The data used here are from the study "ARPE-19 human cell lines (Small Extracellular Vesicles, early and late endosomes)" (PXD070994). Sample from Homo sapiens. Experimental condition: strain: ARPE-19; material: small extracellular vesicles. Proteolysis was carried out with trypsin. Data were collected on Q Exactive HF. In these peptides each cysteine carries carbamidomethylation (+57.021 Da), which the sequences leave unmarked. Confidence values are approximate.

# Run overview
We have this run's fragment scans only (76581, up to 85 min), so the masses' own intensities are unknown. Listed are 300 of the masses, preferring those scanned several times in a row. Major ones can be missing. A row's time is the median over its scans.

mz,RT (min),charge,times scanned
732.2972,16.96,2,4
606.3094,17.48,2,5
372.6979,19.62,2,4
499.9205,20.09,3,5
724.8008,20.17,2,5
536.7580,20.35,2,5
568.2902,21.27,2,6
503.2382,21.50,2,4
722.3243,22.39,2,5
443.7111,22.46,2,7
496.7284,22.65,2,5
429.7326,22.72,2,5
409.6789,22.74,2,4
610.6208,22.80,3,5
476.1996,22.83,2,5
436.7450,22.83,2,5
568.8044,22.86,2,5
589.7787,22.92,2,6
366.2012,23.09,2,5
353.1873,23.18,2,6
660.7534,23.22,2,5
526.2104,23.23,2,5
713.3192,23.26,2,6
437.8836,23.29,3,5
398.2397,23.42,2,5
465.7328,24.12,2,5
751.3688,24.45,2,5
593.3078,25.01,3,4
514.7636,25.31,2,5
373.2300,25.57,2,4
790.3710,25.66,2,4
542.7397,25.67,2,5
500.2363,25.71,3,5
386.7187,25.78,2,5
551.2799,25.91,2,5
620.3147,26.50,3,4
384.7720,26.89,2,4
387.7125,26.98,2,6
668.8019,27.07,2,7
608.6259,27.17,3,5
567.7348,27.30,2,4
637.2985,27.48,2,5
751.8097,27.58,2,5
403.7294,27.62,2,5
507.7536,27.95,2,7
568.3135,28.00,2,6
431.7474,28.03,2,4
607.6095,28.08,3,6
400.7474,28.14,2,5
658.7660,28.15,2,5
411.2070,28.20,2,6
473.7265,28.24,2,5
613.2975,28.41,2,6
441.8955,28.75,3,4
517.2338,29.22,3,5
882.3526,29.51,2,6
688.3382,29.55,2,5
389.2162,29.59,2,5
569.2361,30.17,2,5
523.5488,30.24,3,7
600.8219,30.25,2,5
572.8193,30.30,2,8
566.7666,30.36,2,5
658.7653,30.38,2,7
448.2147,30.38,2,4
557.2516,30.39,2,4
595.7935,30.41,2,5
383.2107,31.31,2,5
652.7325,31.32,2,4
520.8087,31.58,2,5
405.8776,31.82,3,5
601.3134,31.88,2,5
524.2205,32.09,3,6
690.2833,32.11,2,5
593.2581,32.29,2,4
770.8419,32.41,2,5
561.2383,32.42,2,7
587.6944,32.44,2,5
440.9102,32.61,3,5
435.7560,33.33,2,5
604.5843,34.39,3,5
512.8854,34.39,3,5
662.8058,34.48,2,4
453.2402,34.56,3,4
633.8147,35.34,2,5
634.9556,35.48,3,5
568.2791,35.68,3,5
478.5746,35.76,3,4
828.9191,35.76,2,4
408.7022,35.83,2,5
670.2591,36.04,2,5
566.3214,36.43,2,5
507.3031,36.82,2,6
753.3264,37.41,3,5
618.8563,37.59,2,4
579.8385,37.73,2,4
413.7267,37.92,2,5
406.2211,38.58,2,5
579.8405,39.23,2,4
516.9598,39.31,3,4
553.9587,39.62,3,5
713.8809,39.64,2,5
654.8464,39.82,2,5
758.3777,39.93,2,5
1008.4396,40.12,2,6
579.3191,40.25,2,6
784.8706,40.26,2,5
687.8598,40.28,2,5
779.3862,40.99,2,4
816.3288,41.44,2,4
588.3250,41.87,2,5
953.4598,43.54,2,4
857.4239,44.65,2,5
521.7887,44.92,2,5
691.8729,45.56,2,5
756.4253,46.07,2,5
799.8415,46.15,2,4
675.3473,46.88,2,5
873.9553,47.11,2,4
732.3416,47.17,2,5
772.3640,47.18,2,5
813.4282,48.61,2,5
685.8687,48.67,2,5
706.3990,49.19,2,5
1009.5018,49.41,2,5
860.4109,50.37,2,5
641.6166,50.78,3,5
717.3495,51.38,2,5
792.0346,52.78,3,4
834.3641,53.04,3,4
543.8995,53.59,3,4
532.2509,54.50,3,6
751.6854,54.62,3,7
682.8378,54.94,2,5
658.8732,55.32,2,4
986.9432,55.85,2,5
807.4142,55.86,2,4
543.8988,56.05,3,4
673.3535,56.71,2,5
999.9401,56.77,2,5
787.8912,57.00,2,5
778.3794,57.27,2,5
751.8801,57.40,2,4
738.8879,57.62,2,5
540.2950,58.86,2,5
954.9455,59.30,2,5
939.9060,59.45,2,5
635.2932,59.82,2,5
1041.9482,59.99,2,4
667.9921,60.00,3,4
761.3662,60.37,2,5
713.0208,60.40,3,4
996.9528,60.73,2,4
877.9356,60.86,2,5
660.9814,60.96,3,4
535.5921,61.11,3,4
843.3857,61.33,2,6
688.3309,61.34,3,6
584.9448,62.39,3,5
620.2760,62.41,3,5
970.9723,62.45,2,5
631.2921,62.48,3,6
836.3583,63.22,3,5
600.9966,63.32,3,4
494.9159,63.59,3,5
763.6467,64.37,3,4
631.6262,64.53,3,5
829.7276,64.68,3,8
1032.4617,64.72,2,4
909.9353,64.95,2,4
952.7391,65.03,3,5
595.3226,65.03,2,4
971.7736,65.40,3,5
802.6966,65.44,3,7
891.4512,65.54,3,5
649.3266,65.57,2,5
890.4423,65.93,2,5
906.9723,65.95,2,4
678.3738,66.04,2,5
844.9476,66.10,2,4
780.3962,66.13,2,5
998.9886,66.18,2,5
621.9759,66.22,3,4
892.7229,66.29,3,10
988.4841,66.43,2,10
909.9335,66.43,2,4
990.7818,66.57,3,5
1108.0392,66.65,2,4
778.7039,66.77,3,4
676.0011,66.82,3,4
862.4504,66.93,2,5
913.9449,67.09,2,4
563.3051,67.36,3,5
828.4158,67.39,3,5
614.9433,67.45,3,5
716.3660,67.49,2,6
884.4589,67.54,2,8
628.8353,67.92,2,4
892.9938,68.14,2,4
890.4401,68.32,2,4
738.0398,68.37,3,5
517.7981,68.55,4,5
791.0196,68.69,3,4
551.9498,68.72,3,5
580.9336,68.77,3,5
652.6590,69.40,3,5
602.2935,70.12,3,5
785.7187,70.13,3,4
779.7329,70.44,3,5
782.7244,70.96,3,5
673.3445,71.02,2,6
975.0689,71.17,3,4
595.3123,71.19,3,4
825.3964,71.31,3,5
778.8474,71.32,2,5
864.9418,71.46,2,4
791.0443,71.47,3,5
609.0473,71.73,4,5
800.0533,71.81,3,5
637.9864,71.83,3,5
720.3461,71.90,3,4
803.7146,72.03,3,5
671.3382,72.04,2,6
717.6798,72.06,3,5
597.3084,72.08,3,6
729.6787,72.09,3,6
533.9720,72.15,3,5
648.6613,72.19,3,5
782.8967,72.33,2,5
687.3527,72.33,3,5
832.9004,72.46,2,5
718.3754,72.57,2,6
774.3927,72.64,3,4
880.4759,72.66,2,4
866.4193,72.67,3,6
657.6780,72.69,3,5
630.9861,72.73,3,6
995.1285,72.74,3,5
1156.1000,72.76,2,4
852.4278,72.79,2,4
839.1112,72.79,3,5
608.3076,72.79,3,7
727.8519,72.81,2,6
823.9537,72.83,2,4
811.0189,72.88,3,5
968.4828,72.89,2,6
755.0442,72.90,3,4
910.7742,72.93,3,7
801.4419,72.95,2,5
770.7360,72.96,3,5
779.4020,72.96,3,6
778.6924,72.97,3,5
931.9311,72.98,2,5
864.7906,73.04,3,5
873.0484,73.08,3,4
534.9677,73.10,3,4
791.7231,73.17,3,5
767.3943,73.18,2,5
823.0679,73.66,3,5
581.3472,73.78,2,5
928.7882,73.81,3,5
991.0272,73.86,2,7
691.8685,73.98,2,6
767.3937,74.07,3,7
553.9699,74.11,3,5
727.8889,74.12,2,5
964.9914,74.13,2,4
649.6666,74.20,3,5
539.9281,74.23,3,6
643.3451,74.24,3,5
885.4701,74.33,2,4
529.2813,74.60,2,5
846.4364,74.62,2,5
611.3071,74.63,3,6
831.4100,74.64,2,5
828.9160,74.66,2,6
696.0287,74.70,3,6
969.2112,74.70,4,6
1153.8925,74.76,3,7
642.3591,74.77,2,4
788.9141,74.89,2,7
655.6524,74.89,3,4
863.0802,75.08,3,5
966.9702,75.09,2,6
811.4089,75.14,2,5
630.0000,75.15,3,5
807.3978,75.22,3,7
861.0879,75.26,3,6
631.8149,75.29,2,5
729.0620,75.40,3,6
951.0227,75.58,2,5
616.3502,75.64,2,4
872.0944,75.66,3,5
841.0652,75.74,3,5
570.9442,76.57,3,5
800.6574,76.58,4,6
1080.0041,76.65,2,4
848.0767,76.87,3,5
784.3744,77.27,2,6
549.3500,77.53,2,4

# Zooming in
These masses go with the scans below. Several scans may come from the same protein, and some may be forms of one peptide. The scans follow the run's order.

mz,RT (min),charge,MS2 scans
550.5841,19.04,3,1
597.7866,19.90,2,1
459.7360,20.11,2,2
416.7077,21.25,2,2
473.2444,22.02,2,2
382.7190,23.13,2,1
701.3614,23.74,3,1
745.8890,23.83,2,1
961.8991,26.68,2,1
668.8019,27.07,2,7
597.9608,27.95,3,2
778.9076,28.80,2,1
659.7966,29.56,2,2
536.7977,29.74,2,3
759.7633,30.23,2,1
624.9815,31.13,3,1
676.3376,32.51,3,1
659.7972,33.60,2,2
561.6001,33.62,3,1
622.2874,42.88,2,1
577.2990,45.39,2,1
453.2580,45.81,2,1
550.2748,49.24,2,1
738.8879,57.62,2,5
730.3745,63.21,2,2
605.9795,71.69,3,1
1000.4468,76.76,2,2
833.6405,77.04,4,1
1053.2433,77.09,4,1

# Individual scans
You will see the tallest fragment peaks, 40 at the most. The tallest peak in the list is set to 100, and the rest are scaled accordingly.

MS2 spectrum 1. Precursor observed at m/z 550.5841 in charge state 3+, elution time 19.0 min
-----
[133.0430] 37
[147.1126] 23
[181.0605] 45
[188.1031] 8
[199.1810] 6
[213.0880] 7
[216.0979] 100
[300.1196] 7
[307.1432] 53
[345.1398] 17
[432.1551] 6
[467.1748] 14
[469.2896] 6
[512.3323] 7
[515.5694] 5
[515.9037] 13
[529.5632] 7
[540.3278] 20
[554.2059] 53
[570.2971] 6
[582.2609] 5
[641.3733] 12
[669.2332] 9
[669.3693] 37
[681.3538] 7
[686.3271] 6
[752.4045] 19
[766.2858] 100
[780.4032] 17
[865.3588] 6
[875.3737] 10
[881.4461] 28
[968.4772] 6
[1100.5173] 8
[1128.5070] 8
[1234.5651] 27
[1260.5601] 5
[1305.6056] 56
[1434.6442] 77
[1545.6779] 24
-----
Annotated peaks: y1 +K at 147.11; y2 +C at 307.14; y3 +C at 467.17; y4 +S at 554.21; y5 +D at 669.23; y6 +P at 766.29; y7 +V at 865.36; y11 at 1234.57; y12 +A at 1305.61; y13 +E at 1434.64; b2 +SQ at 216.10; b3 +E at 345.14; b7 at 686.33; y14-NH3 at 1545.68; a2 at 188.10; int PD at 213.09; int PDS at 300.12; C(cam) immonium at 133.04
What it could be:
#1 SQEAGGRVVPDSCCK: 0.99

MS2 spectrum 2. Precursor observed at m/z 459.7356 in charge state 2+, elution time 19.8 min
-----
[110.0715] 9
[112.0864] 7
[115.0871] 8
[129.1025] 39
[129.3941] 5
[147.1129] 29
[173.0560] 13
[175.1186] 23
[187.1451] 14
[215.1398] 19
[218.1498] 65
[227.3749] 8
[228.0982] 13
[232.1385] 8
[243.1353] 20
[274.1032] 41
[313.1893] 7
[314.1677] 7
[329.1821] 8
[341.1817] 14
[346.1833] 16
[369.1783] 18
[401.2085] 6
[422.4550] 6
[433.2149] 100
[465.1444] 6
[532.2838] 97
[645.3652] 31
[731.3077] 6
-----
Annotated peaks: y1 +R at 175.12; y2 +G at 232.14; y4 +GG at 346.18; y5 +S at 433.21; y6 +V at 532.28; y7 +L at 645.37; b2 +DG at 173.06; b3 +T at 274.10; b4-H2O at 369.18; int TL-CO at 187.15; int TL at 215.14; R-NH3 immonium at 112.09
What it could be:
#1 DGTLVSGGGR: 0.98

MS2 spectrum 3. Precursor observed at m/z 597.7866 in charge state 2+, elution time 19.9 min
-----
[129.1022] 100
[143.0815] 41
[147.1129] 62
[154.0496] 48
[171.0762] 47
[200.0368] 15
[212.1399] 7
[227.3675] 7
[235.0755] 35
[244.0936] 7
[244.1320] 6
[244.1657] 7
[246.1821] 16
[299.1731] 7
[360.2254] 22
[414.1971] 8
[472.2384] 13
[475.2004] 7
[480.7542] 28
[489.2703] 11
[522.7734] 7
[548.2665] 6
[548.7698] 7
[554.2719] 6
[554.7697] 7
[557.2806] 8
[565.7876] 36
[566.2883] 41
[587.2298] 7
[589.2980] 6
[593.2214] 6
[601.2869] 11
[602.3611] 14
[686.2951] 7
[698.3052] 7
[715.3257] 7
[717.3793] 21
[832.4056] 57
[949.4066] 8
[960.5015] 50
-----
Annotated peaks: y1 +K at 147.11; y2 +V at 246.18; y3 +N at 360.23; y4 +E at 489.27; y6 +DL at 717.38; y7 +D at 832.41; y8 +K at 960.50; y8²⁺ at 480.75; y9²⁺ +M(ox) at 554.27; b2 +SM(ox) at 235.08; b5 +KDD at 593.22; b8²⁺ +LEN at 475.20; y1-H2O at 129.10; y4-NH3 at 472.24; b2-CH4SO at 171.08; b3-CH4SO at 299.17; b4-CH4SO at 414.20; parent-CH4SO²⁺ at 565.79; int EN at 244.09; int KD at 244.13; y9²⁺+i at 554.77; parent-CH4SO²⁺+i at 566.29
What it could be:
#1 SM(ox)KDDLENVK: 0.99

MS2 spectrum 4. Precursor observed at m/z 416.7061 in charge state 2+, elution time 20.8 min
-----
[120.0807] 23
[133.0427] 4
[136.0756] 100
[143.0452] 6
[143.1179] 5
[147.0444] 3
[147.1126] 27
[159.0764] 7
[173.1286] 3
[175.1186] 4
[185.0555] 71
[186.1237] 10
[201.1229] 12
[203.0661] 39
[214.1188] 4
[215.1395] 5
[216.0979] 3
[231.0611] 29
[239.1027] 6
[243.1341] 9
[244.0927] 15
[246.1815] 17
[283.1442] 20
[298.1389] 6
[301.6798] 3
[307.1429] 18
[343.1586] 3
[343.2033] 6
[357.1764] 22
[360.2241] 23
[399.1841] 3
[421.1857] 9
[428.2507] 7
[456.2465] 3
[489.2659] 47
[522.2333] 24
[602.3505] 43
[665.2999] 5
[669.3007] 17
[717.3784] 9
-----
Against scan 3, this peptide measures about 362.16 Da lighter. The peaks in common include scan 3's y1, y2, y3, y4 and y6. Moved by the same mass: that scan's b5 to 231.06 (b2 here).
Annotated peaks: y1 +K at 147.11; y2 +V at 246.18; y3 +N at 360.22; y4 +E at 489.27; y5 +L at 602.35; y5²⁺ at 301.68; y6 +D at 717.38; b2 +DD at 231.06; a2 at 203.07; int ENV at 343.16; int LEN at 357.18; int LENV at 456.25
What it could be:
#1 DDLENVK: 0.99

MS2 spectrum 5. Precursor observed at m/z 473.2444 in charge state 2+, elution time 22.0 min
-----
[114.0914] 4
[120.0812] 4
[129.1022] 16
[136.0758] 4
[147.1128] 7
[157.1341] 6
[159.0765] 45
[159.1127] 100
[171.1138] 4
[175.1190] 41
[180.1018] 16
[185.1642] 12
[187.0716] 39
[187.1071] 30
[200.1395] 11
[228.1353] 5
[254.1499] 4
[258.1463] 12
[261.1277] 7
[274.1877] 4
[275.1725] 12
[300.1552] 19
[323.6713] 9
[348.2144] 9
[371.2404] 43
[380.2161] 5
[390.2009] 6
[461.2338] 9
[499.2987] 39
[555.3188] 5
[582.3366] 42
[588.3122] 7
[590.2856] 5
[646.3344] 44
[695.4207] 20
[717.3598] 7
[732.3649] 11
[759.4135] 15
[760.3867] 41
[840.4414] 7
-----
Annotated peaks: y1 +R at 175.12; y2 +V at 274.19; y3 +P at 371.24; y4 +Q at 499.30; y5 +M(ox) at 646.33; y5²⁺ at 323.67; y6 +L at 759.41; y6²⁺ at 380.22; b2 +DA at 187.07; b3 +L at 300.16; y5-CH4SO at 582.34; y6-CH4SO at 695.42; y6-CH4SO²⁺ at 348.21; a2 at 159.08; int LM(ox) at 261.13
What it could be:
#1 DALM(ox)QPVR: 0.99

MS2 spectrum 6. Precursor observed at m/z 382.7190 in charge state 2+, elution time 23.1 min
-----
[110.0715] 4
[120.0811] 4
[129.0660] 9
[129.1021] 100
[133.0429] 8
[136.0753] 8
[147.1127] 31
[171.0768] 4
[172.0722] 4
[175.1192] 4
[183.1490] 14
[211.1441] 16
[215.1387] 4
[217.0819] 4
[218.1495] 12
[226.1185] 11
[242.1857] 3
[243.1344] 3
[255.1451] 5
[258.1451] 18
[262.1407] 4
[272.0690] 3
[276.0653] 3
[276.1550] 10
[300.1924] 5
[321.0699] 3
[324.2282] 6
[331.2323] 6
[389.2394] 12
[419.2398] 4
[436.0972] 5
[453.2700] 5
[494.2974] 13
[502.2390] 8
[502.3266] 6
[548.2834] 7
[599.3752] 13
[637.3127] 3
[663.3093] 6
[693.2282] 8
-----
Annotated peaks: y1 +K at 147.11; y2 +A at 218.15; y3 +L at 331.23; y4 +Y at 494.30; b2 +NG at 172.07; y1-H2O at 129.10; Y immonium at 136.08
What it could be:
#1 NGVYLAK: 0.85

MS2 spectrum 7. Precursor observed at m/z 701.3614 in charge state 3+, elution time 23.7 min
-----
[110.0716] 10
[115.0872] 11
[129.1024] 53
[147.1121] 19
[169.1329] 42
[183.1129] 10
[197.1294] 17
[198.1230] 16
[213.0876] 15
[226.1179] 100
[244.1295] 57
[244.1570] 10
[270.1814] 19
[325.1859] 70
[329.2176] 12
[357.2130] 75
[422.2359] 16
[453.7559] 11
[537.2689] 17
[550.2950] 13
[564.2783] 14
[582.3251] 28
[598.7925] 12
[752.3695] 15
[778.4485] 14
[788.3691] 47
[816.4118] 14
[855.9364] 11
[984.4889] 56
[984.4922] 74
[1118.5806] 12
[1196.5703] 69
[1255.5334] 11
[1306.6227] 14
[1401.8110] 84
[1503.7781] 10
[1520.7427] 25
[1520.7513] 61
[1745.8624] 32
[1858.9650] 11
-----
Annotated peaks: y1 +K at 147.11; y4 +CKE at 564.28; y6 +SH at 788.37; y8 +PV at 984.49; y10 +PD at 1196.57; y10²⁺ at 598.79; y13 +PVQ at 1520.75; y15 +PQ at 1745.86; y16 +L at 1858.97; b2 +DK at 244.13; b3 +L at 357.21; b5 +PQ at 582.33; b7 +PV at 778.45; b8²⁺ +Q at 453.76; b10 +PD at 1118.58; y1-H2O at 129.10; y11-H2O at 1306.62; y13-NH3²⁺ at 752.37; b2-H2O at 226.12; a3 at 329.22; int PV-CO at 169.13; int PV at 197.13; int PD at 213.09; int QPV at 325.19; int PQPV at 422.24; int PVQPD at 537.27; int PQPVQ at 550.30; H immonium at 110.07
What it could be:
#1 DKLPQPVQPDPVSHCKEK: 0.99

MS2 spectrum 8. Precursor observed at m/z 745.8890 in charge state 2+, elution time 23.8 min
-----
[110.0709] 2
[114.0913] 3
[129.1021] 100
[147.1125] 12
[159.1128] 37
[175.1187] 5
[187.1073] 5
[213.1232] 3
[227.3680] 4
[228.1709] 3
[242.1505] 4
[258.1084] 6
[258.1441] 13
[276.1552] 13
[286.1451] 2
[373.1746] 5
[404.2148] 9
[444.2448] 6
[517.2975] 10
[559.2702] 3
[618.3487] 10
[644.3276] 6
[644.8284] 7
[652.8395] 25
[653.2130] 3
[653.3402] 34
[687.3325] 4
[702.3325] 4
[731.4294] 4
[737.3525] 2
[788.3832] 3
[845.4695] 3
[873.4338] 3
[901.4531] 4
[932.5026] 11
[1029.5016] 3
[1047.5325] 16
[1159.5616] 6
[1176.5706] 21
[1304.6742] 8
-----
Annotated peaks: y1 +K at 147.11; y2 +E at 276.16; y3 +Q at 404.21; y4 +L at 517.30; y5 +T at 618.35; y6 +L at 731.43; y7 +N at 845.47; y8 +S at 932.50; y9 +D at 1047.53; y10 +E at 1176.57; y11 +K at 1304.67; y11²⁺ at 652.84; b2 +SV at 187.11; b4 +KE at 444.24; b5 +D at 559.27; b8 +SNL at 873.43; y1-H2O at 129.10; y2-H2O at 258.14; y10-NH3 at 1159.56; y11-NH3²⁺ at 644.33; a2 at 159.11; int VK at 228.17; int LQ at 242.15; int QE at 258.11; int KED at 373.17; y11-NH3²⁺+i at 644.83; y11²⁺+i at 653.34
What it could be:
#1 SVKEDSNLTLQEK: 0.99

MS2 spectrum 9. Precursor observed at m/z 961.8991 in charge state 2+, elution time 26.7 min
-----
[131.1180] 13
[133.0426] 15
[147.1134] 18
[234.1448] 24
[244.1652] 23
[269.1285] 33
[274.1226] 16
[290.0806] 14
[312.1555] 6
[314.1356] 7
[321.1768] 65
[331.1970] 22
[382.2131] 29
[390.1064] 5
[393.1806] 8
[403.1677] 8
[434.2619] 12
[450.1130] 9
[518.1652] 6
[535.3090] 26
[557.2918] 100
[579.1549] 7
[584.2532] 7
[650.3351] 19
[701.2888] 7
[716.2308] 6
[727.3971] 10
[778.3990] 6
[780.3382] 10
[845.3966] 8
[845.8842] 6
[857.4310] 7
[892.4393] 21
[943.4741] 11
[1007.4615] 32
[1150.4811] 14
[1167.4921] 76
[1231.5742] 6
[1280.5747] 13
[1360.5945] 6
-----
Annotated peaks: y1 +K at 147.11; y2 +P at 244.17; y3 +S at 331.20; y5 +PE at 557.29; y7 +GI at 727.40; y9 +SE at 943.47; y11 +CQ at 1231.57; y12 +E at 1360.59; b2 +IC at 274.12; b3 +E at 403.17; int PES at 314.14; int CEC at 450.11; int CECE at 579.15; C(cam) immonium at 133.04
What it could be:
#1 ICECECQSEGIPESPK: 0.99

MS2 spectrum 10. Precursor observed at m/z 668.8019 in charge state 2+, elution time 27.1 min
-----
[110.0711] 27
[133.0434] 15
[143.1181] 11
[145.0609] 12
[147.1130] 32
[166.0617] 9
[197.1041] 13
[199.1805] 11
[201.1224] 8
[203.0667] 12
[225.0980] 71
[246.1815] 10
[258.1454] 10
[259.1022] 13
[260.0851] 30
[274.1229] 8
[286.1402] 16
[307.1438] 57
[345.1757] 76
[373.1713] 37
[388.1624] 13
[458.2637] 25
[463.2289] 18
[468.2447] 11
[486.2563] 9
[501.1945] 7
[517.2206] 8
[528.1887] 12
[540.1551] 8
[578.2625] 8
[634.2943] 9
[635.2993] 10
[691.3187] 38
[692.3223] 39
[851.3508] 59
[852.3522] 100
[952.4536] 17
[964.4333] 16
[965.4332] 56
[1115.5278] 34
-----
Annotated peaks: y1 +K at 147.11; y2 +C at 307.14; y4 +GV at 463.23; y6 +GN at 634.29; y7 +G at 691.32; y8 +C at 851.35; y9 +I at 964.43; b2 +SN(deam) at 203.07; b3 +G at 260.09; b4 +L at 373.17; b5 +I at 486.26; b5-H2O at 468.24; a4 at 345.18; a5 at 458.26; int N(deam)GL at 286.14; int ICGG at 388.16; C(cam) immonium at 133.04
What it could be:
#1 SN(deam)GLICGGNGVCK: 0.98

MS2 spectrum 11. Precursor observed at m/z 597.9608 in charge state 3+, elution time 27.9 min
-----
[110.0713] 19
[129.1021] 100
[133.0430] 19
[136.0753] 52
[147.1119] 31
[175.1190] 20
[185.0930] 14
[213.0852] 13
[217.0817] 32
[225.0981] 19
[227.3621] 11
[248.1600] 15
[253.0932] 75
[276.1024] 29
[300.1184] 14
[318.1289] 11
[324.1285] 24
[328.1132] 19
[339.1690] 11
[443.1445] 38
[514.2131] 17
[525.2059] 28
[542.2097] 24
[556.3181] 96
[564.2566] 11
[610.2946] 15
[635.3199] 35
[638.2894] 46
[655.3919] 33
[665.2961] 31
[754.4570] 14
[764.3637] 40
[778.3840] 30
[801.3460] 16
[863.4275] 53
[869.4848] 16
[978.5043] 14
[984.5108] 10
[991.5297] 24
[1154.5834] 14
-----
Annotated peaks: y1 +K at 147.11; y2 +T at 248.16; y6 at 635.32; y7 +E at 764.36; y8 +V at 863.43; y9 +K at 991.53; y10 +Y at 1154.58; b2 +DH at 253.09; b3 +A at 324.13; b5 +SN at 525.21; b6 +I at 638.29; b7 +Y at 801.35; y1-H2O at 129.10; a2 at 225.10; a6 at 610.29; H immonium at 110.07; C(cam) immonium at 133.04; Y immonium at 136.08
What it could be:
#1 DHASNIYKVEGGCITK: 0.99
Apparently also in the isolation window: DPDDVVPVGQR [z=2] - y1 at 175.12; b2 at 213.09; b3 at 328.11; b5 at 542.21; y5 at 556.32; y6 at 655.39; y7 at 754.46; y8 at 869.48; y9 at 984.51

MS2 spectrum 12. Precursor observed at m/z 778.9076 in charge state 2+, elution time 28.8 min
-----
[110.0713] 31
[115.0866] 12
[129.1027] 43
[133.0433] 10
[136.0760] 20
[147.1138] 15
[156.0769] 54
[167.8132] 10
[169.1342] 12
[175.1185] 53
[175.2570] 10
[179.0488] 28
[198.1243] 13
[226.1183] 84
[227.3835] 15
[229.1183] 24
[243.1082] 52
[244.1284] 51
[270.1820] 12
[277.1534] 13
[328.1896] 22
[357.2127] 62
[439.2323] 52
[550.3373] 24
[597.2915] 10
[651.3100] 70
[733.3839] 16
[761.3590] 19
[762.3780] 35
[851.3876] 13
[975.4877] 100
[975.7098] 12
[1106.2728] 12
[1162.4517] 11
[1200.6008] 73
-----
Compared with scan 7, this peptide measures about 545.26 Da lighter. Shared peaks include that scan's b2 and b3. Shifted by that mass: scan 7's y6 to 243.11 (y2 here), y8 to 439.23 (y4 here), y10 to 651.31 (y6 here), y13 to 975.49 (y9 here), y15 to 1200.60 (y11 here).
Annotated peaks: y1 +H at 156.08; y2 +S at 243.11; y4 +PV at 439.23; y6 +PD at 651.31; y9 +PVQ at 975.49; y11 +PQ at 1200.60; b2 +DK at 244.13; b3 +L at 357.21; y7-H2O at 761.36; b2-H2O at 226.12; H immonium at 110.07
What it could be:
#1 DKLPQPVQPDPVSH: 0.99

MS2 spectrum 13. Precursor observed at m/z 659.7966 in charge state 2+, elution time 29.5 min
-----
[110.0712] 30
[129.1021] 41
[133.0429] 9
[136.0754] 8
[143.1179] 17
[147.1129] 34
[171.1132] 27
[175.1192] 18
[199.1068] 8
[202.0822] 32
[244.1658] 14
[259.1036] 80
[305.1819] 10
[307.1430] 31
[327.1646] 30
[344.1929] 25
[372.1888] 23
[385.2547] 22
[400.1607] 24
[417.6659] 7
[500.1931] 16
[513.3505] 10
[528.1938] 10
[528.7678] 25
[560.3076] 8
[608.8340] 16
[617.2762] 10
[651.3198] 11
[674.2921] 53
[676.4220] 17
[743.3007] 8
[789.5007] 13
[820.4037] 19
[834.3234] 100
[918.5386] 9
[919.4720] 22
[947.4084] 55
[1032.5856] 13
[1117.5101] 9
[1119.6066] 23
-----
Annotated peaks: y1 +K at 147.11; y2 +C at 307.14; y6 at 617.28; y7 +G at 674.29; y8 +C at 834.32; y8²⁺ at 417.67; y9 +I at 947.41; y11 +GL at 1117.51; b2 +SN at 202.08; b3 +G at 259.10; b4 +L at 372.19; y1-H2O at 129.10; a4 at 344.19; int GL-CO at 143.12; int GL at 171.11; C(cam) immonium at 133.04
What it could be:
#1 SNGLICGGN(-nh3)GVCK: 0.70

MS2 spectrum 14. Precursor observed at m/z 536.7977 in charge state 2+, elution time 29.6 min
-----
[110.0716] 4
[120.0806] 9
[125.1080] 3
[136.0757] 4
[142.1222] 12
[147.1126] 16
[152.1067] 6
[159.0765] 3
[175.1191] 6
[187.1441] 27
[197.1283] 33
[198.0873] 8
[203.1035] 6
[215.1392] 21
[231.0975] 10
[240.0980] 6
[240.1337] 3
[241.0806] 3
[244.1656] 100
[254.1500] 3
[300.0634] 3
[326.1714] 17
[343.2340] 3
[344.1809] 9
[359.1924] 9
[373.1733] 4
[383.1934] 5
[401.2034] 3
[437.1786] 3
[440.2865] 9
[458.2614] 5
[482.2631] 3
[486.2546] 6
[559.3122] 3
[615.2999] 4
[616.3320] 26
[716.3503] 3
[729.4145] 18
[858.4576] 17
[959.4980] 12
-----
Annotated peaks: y1 +K at 147.11; y2 +P at 244.17; y3 +D at 359.19; y4 +V at 458.26; y5 +T at 559.31; y6 +G at 616.33; y7 +L at 729.41; y8 +E at 858.46; y9 +T at 959.50; b2 +LT at 215.14; b3 +E at 344.18; b2-H2O at 197.13; b3-H2O at 326.17; a2 at 187.14; int GT at 159.08; int TE-CO at 203.10; int TE at 231.10; int GTVD at 373.17; int TELG at 401.20
What it could be:
#1 LTELGTVDPK: 0.99

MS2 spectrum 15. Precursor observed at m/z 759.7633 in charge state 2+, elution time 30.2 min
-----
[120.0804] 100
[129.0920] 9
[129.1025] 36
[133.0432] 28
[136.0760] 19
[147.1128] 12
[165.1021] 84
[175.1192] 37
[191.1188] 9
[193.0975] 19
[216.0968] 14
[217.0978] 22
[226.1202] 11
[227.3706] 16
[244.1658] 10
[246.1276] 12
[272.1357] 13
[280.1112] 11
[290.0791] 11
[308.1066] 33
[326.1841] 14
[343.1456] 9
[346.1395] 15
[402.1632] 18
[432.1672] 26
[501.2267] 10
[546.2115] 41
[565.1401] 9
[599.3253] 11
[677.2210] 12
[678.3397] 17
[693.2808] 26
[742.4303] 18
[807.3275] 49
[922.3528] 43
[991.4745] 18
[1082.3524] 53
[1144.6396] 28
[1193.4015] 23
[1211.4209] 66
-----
Annotated peaks: y1 +R at 175.12; y2 +D(-h2o) at 272.14; y3 +C at 432.17; y4 +N at 546.21; y5 +F at 693.28; y6 +N at 807.33; y7 +D at 922.35; y9 +EC at 1211.42; b2 +FC at 308.11; y9-H2O at 1193.40; y10-H2O²⁺ at 677.22; a2 at 280.11; int CE at 290.08; int CECD at 565.14; F immonium at 120.08; C(cam) immonium at 133.04
What it could be:
#1 FCECDNFNCD(-h2o)R: 0.90

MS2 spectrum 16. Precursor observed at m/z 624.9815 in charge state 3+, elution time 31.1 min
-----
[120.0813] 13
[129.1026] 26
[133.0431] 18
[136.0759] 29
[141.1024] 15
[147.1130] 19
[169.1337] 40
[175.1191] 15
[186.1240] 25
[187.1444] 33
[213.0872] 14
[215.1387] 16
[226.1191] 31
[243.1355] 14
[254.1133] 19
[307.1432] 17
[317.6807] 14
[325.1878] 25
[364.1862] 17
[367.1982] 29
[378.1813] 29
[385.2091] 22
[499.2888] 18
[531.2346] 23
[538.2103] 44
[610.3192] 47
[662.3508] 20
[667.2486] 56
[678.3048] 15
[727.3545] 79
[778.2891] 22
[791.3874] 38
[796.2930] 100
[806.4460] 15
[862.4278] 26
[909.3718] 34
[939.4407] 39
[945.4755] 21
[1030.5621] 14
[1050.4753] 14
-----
Annotated peaks: y1 +K at 147.11; y2 +C at 307.14; y4 +SH at 531.23; y6 +PV at 727.35; y6²⁺ at 364.19; y8 +PD at 939.44; b3 +(fo)-DKL at 385.21; b5 +PQ at 610.32; b7 +PV at 806.45; y1-H2O at 129.10; y9-NH3 at 1050.48; b2-H2O at 254.11; b3-H2O at 367.20; int QPV at 325.19; C(cam) immonium at 133.04
What it could be:
#1 (fo)-DKLPQPVQPDPVSHCK: 0.65

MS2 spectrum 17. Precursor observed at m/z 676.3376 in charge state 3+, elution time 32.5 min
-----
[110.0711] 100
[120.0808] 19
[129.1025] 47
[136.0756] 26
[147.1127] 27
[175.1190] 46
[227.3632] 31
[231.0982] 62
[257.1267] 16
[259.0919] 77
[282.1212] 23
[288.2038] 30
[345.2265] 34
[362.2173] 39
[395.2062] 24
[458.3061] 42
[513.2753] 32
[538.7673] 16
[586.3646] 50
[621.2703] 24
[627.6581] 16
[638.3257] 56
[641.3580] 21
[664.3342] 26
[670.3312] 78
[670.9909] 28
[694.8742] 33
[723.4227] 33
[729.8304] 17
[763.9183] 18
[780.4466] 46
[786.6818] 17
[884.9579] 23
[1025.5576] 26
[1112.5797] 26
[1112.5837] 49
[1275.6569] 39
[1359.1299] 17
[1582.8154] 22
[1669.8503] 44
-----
Annotated peaks: y1 +R at 175.12; y2 +L at 288.20; y3 +G at 345.23; y4 +I at 458.31; y5 +Q at 586.36; y6 +H at 723.42; y6²⁺ at 362.22; y7 +G at 780.45; y10 +GST at 1025.56; y10²⁺ at 513.28; y11 +S at 1112.58; y12 +Y at 1275.66; y12²⁺ at 638.33; y13²⁺ +L at 694.87; y15 +GH at 1582.82; y16 +S at 1669.85; y17²⁺ +V at 884.96; b2 +EE at 259.09; b6-H2O at 621.27; a2 at 231.10; parent-H2O³⁺ at 670.33; int SGH at 282.12; int SGHL at 395.21; H immonium at 110.07; Y immonium at 136.08
What it could be:
#1 EEVSGHLYSGSTGHQIGLR: 0.99

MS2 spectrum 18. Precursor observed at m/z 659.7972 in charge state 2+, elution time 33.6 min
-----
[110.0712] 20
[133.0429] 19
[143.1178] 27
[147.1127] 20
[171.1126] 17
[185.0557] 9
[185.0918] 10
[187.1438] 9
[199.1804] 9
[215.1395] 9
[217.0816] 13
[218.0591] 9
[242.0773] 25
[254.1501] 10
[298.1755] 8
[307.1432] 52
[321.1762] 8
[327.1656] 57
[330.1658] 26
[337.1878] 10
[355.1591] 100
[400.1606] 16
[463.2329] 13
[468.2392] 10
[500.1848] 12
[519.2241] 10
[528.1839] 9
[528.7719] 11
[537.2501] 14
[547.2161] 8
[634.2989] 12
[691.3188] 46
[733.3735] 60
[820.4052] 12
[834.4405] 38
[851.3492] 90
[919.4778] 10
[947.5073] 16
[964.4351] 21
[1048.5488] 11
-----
Against scan 10, this peptide measures about 18.01 Da lighter. The peaks in common include that scan's y1, y2, y4, y6, y7, y8 and y9. Shifted by that mass: scan 10's b2 to 185.06, b3 to 242.08, b4 to 355.16.
Annotated peaks: y1 +K at 147.11; y2 +C at 307.14; y4 +GV at 463.23; y6 +GN at 634.30; y7 +G at 691.32; y8 +C at 851.35; y9 +I at 964.44; b2 +SN(-nh3) at 185.06; b3 +G at 242.08; b4 +L at 355.16; a4 at 327.17; int GL-CO at 143.12; int GL at 171.11; int CG at 218.06; C(cam) immonium at 133.04
What it could be:
#1 SN(-nh3)GLICGGNGVCK: 0.70

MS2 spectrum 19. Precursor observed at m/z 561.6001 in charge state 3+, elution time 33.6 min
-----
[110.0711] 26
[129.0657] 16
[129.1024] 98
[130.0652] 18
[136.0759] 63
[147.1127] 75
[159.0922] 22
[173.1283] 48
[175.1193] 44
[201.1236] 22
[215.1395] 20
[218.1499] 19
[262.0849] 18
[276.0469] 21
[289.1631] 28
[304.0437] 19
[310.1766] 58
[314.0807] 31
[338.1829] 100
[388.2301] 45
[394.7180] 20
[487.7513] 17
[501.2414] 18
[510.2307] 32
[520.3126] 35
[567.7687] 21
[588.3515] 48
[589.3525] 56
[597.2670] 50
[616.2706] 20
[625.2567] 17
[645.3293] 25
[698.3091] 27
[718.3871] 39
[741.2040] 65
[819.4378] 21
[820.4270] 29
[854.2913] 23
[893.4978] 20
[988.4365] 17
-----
Annotated peaks: y1 +K at 147.11; y2 +Y at 310.18; y4 +PI at 520.31; y7 +GEN at 820.43; b2 +M(ox)N at 262.08; y1-H2O at 129.10; y9-NH3²⁺ at 510.23; int AKWD at 501.24; Y immonium at 136.08; W immonium at 159.09
What it could be:
#1 M(ox)NAKWDTGENPIYK: 0.90

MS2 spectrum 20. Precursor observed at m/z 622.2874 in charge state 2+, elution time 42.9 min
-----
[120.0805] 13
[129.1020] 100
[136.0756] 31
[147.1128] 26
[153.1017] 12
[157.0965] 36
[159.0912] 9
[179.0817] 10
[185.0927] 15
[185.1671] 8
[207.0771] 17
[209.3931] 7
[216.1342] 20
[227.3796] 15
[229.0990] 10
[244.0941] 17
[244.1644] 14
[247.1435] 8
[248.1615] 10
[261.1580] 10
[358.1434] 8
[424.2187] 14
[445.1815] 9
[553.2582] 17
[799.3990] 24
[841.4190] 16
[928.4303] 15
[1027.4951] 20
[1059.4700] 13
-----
Annotated peaks: y1 +K at 147.11; y2 +N at 261.16; y3 +Y at 424.22; y4 +E at 553.26; y6 +FV at 799.40; y7 +E at 928.43; y8 +M at 1059.47; b2 +SP at 185.09; b4 +ME at 445.18; y1-H2O at 129.10; a2 at 157.10; int PM at 229.10; int FV at 247.14; int PME at 358.14; F immonium at 120.08; Y immonium at 136.08
What it could be:
#1 SPMEFVEYNK: 0.99

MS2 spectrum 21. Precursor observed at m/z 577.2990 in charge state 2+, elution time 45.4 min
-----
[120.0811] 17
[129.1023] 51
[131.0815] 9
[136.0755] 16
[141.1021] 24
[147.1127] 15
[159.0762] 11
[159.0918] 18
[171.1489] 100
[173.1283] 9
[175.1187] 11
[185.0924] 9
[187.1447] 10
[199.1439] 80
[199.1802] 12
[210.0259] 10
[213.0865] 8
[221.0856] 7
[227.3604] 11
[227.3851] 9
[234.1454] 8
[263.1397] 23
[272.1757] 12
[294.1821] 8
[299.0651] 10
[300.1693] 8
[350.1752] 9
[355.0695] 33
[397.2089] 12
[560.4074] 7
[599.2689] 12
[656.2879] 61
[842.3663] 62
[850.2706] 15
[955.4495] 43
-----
Annotated peaks: y1 +K at 147.11; y2 +S at 234.15; y3 +Y at 397.21; y5 +SD at 599.27; y6 +G at 656.29; y7 +W at 842.37; y8 +L at 955.45; b2 +VV at 199.14; y1-H2O at 129.10; a2 at 171.15; int LW-CO at 272.18; int LW at 300.17; Y immonium at 136.08; W immonium at 159.09
What it could be:
#1 VVLWGSDYSK: 0.99

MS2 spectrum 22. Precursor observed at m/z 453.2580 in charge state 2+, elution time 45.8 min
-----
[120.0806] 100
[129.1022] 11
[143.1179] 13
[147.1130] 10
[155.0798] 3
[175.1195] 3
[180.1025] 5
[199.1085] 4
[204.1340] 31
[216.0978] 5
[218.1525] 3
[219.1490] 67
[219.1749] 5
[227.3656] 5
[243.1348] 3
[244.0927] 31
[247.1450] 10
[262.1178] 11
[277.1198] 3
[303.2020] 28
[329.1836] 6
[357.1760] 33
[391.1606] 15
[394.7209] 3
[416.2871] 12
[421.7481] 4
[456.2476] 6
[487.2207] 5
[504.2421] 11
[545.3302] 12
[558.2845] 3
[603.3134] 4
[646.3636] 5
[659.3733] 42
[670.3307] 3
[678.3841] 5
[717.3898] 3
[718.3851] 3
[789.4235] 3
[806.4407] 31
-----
Annotated peaks: y1 +K at 147.11; y2 +G at 204.13; y3 +V at 303.20; y4 +L at 416.29; y5 +E at 545.33; y6 +N at 659.37; y7 +F at 806.44; b2 +VF at 247.15; b5 +NEL at 603.31; y1-H2O at 129.10; y7-H2O²⁺ at 394.72; a2 at 219.15; int NE-CO at 216.10; int EL at 243.13; int NE at 244.09; int FN at 262.12; int NEL at 357.18; int FNE at 391.16; int NELV at 456.25; int FNEL at 504.24; F immonium at 120.08
What it could be:
#1 VFNELVGK: 0.99

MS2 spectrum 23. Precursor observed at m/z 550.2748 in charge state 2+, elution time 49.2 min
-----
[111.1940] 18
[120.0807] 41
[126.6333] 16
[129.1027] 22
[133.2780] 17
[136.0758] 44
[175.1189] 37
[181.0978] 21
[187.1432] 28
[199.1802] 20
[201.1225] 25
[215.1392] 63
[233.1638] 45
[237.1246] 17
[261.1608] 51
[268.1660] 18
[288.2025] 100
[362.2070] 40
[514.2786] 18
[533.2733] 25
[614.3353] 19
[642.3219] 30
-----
Annotated peaks: none made
What it could be: none found

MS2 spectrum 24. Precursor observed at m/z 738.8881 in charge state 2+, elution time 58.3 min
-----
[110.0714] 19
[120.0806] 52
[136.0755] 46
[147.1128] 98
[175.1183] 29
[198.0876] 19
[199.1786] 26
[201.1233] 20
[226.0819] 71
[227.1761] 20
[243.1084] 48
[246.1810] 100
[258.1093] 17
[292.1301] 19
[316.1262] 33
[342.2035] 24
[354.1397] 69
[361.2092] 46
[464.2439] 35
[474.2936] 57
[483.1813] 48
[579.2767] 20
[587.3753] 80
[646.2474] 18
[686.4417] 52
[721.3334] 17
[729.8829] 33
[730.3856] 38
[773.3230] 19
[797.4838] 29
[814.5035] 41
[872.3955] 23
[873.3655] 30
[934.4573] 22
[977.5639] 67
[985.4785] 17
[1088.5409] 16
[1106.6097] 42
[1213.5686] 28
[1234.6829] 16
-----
Annotated peaks: y1 +K at 147.11; y2 +V at 246.18; y3 +D at 361.21; y4 +L at 474.29; y5 +L at 587.38; y6 +V at 686.44; y7 +Q at 814.50; y8 +Y at 977.56; y9 +E at 1106.61; b2 +QN at 243.11; y7-NH3 at 797.48; b2-NH3 at 226.08; b3-NH3 at 354.14; b4-NH3 at 483.18; b5-NH3 at 646.25; b6-H2O at 773.32; b7-H2O at 872.40; b7-NH3 at 873.37; b8-H2O at 985.48; parent-H2O²⁺ at 729.88; int LL-CO at 199.18; int LL at 227.18; int QE at 258.11; int YQ at 292.13; int LLD at 342.20; Y immonium at 136.08; parent-H2O²⁺+i at 730.39
What it could be:
#1 QNQEYQVLLDVK: 0.99

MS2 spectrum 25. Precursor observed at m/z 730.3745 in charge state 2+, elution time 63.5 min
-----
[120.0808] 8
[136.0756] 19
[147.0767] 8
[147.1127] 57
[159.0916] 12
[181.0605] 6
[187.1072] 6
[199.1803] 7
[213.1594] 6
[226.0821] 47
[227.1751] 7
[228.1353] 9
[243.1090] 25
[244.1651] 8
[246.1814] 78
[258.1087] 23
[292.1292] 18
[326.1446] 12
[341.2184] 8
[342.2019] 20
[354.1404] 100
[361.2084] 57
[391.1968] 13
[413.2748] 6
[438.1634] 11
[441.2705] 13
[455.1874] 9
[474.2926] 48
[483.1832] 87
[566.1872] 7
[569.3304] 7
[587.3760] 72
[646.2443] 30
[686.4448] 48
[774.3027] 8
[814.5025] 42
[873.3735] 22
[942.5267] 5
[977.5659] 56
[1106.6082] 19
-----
Compared with scan 24, the neutral mass is about 17.03 Da lighter. The peaks in common include scan 24's y2, y3, y4, y5, y6, y7, y8 and y9. Moved by the same mass: scan 24's b2 to 226.08.
Annotated peaks: y1 +K at 147.11; y2 +V at 246.18; y3 +D at 361.21; y4 +L at 474.29; y5 +L at 587.38; y6 +V at 686.44; y7 +Q at 814.50; y8 +Y at 977.57; y9 +E at 1106.61; b2 +(pyro)-QN at 226.08; b3 +Q at 354.14; b4 +E at 483.18; b5 +Y at 646.24; b6 +Q at 774.30; b7 +V at 873.37; a3 at 326.14; a4 at 455.19; int LL-CO at 199.18; int VL at 213.16; int LL at 227.18; int QV at 228.14; int NQ at 243.11; int QE at 258.11; int YQ at 292.13; int QVL at 341.22; int LLD at 342.20; int YQV at 391.20; int VLLD at 441.27; Y immonium at 136.08
What it could be:
#1 (pyro)-QNQEYQVLLDVK: 0.99

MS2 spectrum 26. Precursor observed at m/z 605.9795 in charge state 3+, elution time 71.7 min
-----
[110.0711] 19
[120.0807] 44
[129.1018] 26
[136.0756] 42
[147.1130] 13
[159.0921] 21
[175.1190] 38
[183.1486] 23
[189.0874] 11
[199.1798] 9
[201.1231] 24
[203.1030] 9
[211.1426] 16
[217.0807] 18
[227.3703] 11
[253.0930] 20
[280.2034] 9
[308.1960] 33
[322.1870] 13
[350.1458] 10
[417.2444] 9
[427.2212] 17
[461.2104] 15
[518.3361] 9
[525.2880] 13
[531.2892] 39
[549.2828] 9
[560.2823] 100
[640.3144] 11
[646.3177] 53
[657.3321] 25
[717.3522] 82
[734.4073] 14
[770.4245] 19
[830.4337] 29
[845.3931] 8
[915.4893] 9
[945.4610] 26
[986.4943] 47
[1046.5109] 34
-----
Annotated peaks: y1 +R at 175.12; y3 +IE at 417.24; y4 +N at 531.29; y5 +D at 646.32; y6 +A at 717.35; y7 +L at 830.43; y8 +D at 945.46; y9 +T at 1046.51; b2 +DH at 253.09; b3 +P at 350.15; b5 +PI at 560.28; b6 +P at 657.33; b7 +I at 770.42; b9 +TD at 986.49; int PI-CO at 183.15; int TD-CO at 189.09; int PI at 211.14; int TD at 217.08; int PPI at 308.20; int PITD at 427.22; int PPIPI at 518.34; H immonium at 110.07
What it could be:
#1 DHPPIPITDLADNIER: 0.99

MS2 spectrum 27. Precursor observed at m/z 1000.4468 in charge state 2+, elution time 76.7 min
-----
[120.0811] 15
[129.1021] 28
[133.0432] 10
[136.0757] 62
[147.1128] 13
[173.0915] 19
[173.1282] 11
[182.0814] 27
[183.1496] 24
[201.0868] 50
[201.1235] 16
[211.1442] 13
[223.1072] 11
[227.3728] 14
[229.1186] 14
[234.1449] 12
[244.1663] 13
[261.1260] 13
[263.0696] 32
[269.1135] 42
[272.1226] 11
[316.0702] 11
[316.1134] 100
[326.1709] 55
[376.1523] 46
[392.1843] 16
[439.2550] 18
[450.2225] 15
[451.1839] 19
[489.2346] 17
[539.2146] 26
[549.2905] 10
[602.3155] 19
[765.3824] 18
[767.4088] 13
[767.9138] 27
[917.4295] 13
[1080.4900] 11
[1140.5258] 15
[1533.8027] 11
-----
Annotated peaks: y1 +Y at 182.08; y2 +S at 269.11; b2 +AE at 201.09; b3 +D at 316.11; b8 at 917.43; b9 +Y at 1080.49; a2 at 173.09; int PID at 326.17; int DYP at 376.15; int DLY at 392.18; int PIDL at 439.26; int DYPI at 489.23; int YLM(ox)D at 539.21; int PIDLY at 602.32; int PIDLYY at 765.38; Y immonium at 136.08
What it could be:
#1 AEDYPIDLYYLM(ox)DLSY: 0.85

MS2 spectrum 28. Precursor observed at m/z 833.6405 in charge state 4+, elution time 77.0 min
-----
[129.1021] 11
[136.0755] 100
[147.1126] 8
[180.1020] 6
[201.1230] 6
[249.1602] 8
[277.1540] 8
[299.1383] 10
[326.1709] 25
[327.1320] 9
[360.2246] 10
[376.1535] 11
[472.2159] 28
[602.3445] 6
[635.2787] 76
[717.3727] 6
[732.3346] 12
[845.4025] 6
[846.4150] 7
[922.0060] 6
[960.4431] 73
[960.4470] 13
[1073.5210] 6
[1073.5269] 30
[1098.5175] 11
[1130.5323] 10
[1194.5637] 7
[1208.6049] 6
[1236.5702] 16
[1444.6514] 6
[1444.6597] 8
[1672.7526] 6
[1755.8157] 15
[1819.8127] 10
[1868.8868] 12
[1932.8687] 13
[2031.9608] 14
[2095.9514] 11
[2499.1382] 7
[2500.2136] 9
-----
Compared with scan 3, this peptide measures about 2136.97 Da heavier. Shared peaks include scan 3's y1, y3 and y6.
Annotated peaks: y1 +K at 147.11; y3 +NV at 360.22; y5 +LE at 602.34; y6 +D at 717.37; y10 at 1194.56; y12 +SY at 1444.66; y14 +DL at 1672.75; y15 +M(ox) at 1819.81; y16 +L at 1932.87; y17 +Y at 2095.95; b4 at 472.22; b5 +Y at 635.28; b6 +P at 732.33; b7 +I at 845.40; b8 +D at 960.44; b9 +L at 1073.53; b10 +Y at 1236.57; y1-H2O at 129.10; y15-CH4SO at 1755.82; y16-CH4SO at 1868.89; y17-CH4SO at 2031.96; int LS at 201.12; int LY-CO at 249.16; int LY at 277.15; int YY-CO at 299.14; int PID at 326.17; int YY at 327.13; int LM(ox)D at 376.15; Y immonium at 136.08
What it could be:
#1 RAEDYPIDLYYLM(ox)DLSYSM(ox)KDDLENVK: 0.99

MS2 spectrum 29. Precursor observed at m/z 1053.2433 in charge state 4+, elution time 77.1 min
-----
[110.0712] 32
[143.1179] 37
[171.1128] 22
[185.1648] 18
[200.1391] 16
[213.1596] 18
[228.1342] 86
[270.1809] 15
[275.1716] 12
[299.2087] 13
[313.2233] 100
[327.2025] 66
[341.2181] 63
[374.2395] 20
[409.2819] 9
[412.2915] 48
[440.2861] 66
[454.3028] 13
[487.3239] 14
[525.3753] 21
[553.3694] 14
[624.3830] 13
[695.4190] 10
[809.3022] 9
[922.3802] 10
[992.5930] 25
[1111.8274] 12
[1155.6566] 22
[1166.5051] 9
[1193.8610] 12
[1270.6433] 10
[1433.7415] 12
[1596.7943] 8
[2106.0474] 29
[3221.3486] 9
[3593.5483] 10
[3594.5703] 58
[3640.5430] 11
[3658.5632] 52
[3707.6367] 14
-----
Annotated peaks: y2 +QK at 275.17; y3 +V at 374.24; y4 +L at 487.32; y5 +H at 624.38; y6 +A at 695.42; y9 +PSI at 992.59; y10 +Y at 1155.66; y12 +YD at 1433.74; y13 +Y at 1596.79; b2 +LG at 171.11; b3 +G at 228.13; b4 +I at 341.22; b5 +V at 440.29; b6 +L at 553.37; y30-NH3 at 3640.54; a2 at 143.12; a3 at 200.14; a4 at 313.22; a5 at 412.29; a6 at 525.38; int IV-CO at 185.16; int IV at 213.16; int GIV at 270.18; int GGIV at 327.20; H immonium at 110.07
What it could be:
#1 LGGIVLPNDGQCHLENNM(ox)YTM(ox)SHYYDYPSIAHLVQK: 0.90

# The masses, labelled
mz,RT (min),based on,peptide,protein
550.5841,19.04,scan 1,SQEAGGRVVPDSCCK,CD151
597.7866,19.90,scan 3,SM(ox)KDDLENVK,ITGB1
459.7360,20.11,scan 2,DGTLVSGGGR,EML2
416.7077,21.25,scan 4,DDLENVK,ITGB1
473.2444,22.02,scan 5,DALM(ox)QPVR,VPS4B
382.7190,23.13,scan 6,NGVYLAK,IQGAP1 (or a close relative)
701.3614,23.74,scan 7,DKLPQPVQPDPVSHCKEK,ITGB1
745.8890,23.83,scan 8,SVKEDSNLTLQEK,IQGAP1
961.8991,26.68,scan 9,ICECECQSEGIPESPK,ITGB1
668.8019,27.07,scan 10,SN(deam)GLICGGNGVCK,ITGB1
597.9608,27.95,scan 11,DHASNIYKVEGGCITK,CD151
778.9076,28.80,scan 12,DKLPQPVQPDPVSH,ITGB1
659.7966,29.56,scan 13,SNGLICGGN(-nh3)GVCK (uncertain),"ITGB1, if the peptide is right"
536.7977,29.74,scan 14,LTELGTVDPK,IQGAP1
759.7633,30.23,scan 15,FCECDNFNCD(-h2o)R,ITGB1
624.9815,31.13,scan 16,(fo)-DKLPQPVQPDPVSHCK (uncertain),"ITGB1, if the peptide is right"
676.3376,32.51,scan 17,EEVSGHLYSGSTGHQIGLR,FAM234A
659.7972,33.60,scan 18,SN(-nh3)GLICGGNGVCK (uncertain),"ITGB1, if the peptide is right"
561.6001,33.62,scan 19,M(ox)NAKWDTGENPIYK,ITGB1
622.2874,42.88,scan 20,SPMEFVEYNK,PLCB3
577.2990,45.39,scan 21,VVLWGSDYSK,EML2
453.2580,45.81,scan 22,VFNELVGK,ITGB1
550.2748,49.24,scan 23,no label,-
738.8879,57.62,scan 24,QNQEYQVLLDVK,"KRT36 (or a close relative), a contaminant"
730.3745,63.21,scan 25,(pyro)-QNQEYQVLLDVK,"KRT36 (or a close relative), a contaminant"
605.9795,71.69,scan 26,DHPPIPITDLADNIER,PTPRF
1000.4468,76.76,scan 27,AEDYPIDLYYLM(ox)DLSY,ITGB1
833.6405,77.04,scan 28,RAEDYPIDLYYLM(ox)DLSYSM(ox)KDDLENVK,ITGB1
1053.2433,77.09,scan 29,LGGIVLPNDGQCHLENNM(ox)YTM(ox)SHYYDYPSIAHLVQK,ITGB1

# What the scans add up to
- Scans 1 and 11: 2 peptides of CD151 antigen (CD151, P48509). These scans cover residues 172-186 and 196-211 of its 253 residues.
- Scans 2 and 21: 2 peptides of Echinoderm microtubule-associated protein-like 2 (EML2, O95834). These scans cover residues 305-314 and 318-327 of its 649 residues.
- Scans 3, 4, 7, 9, 10, 12, 15, 19, 22, 27, 28 and 29: 12 peptides of Integrin beta-1 (ITGB1, P05556). These scans cover residues 137-163, 231-238, 290-325, 461-476, 552-575, 677-694 and 771-784 of its 798 residues. Scans 13, 16 and 18 may belong here too.
- Scans 6, 8 and 14: 3 peptides of Ras GTPase-activating-like protein IQGAP1 (IQGAP1, P46940). These scans cover residues 74-80, 1443-1455 and 1466-1475 of its 1657 residues. 1 of the peptides could also come from a close relative.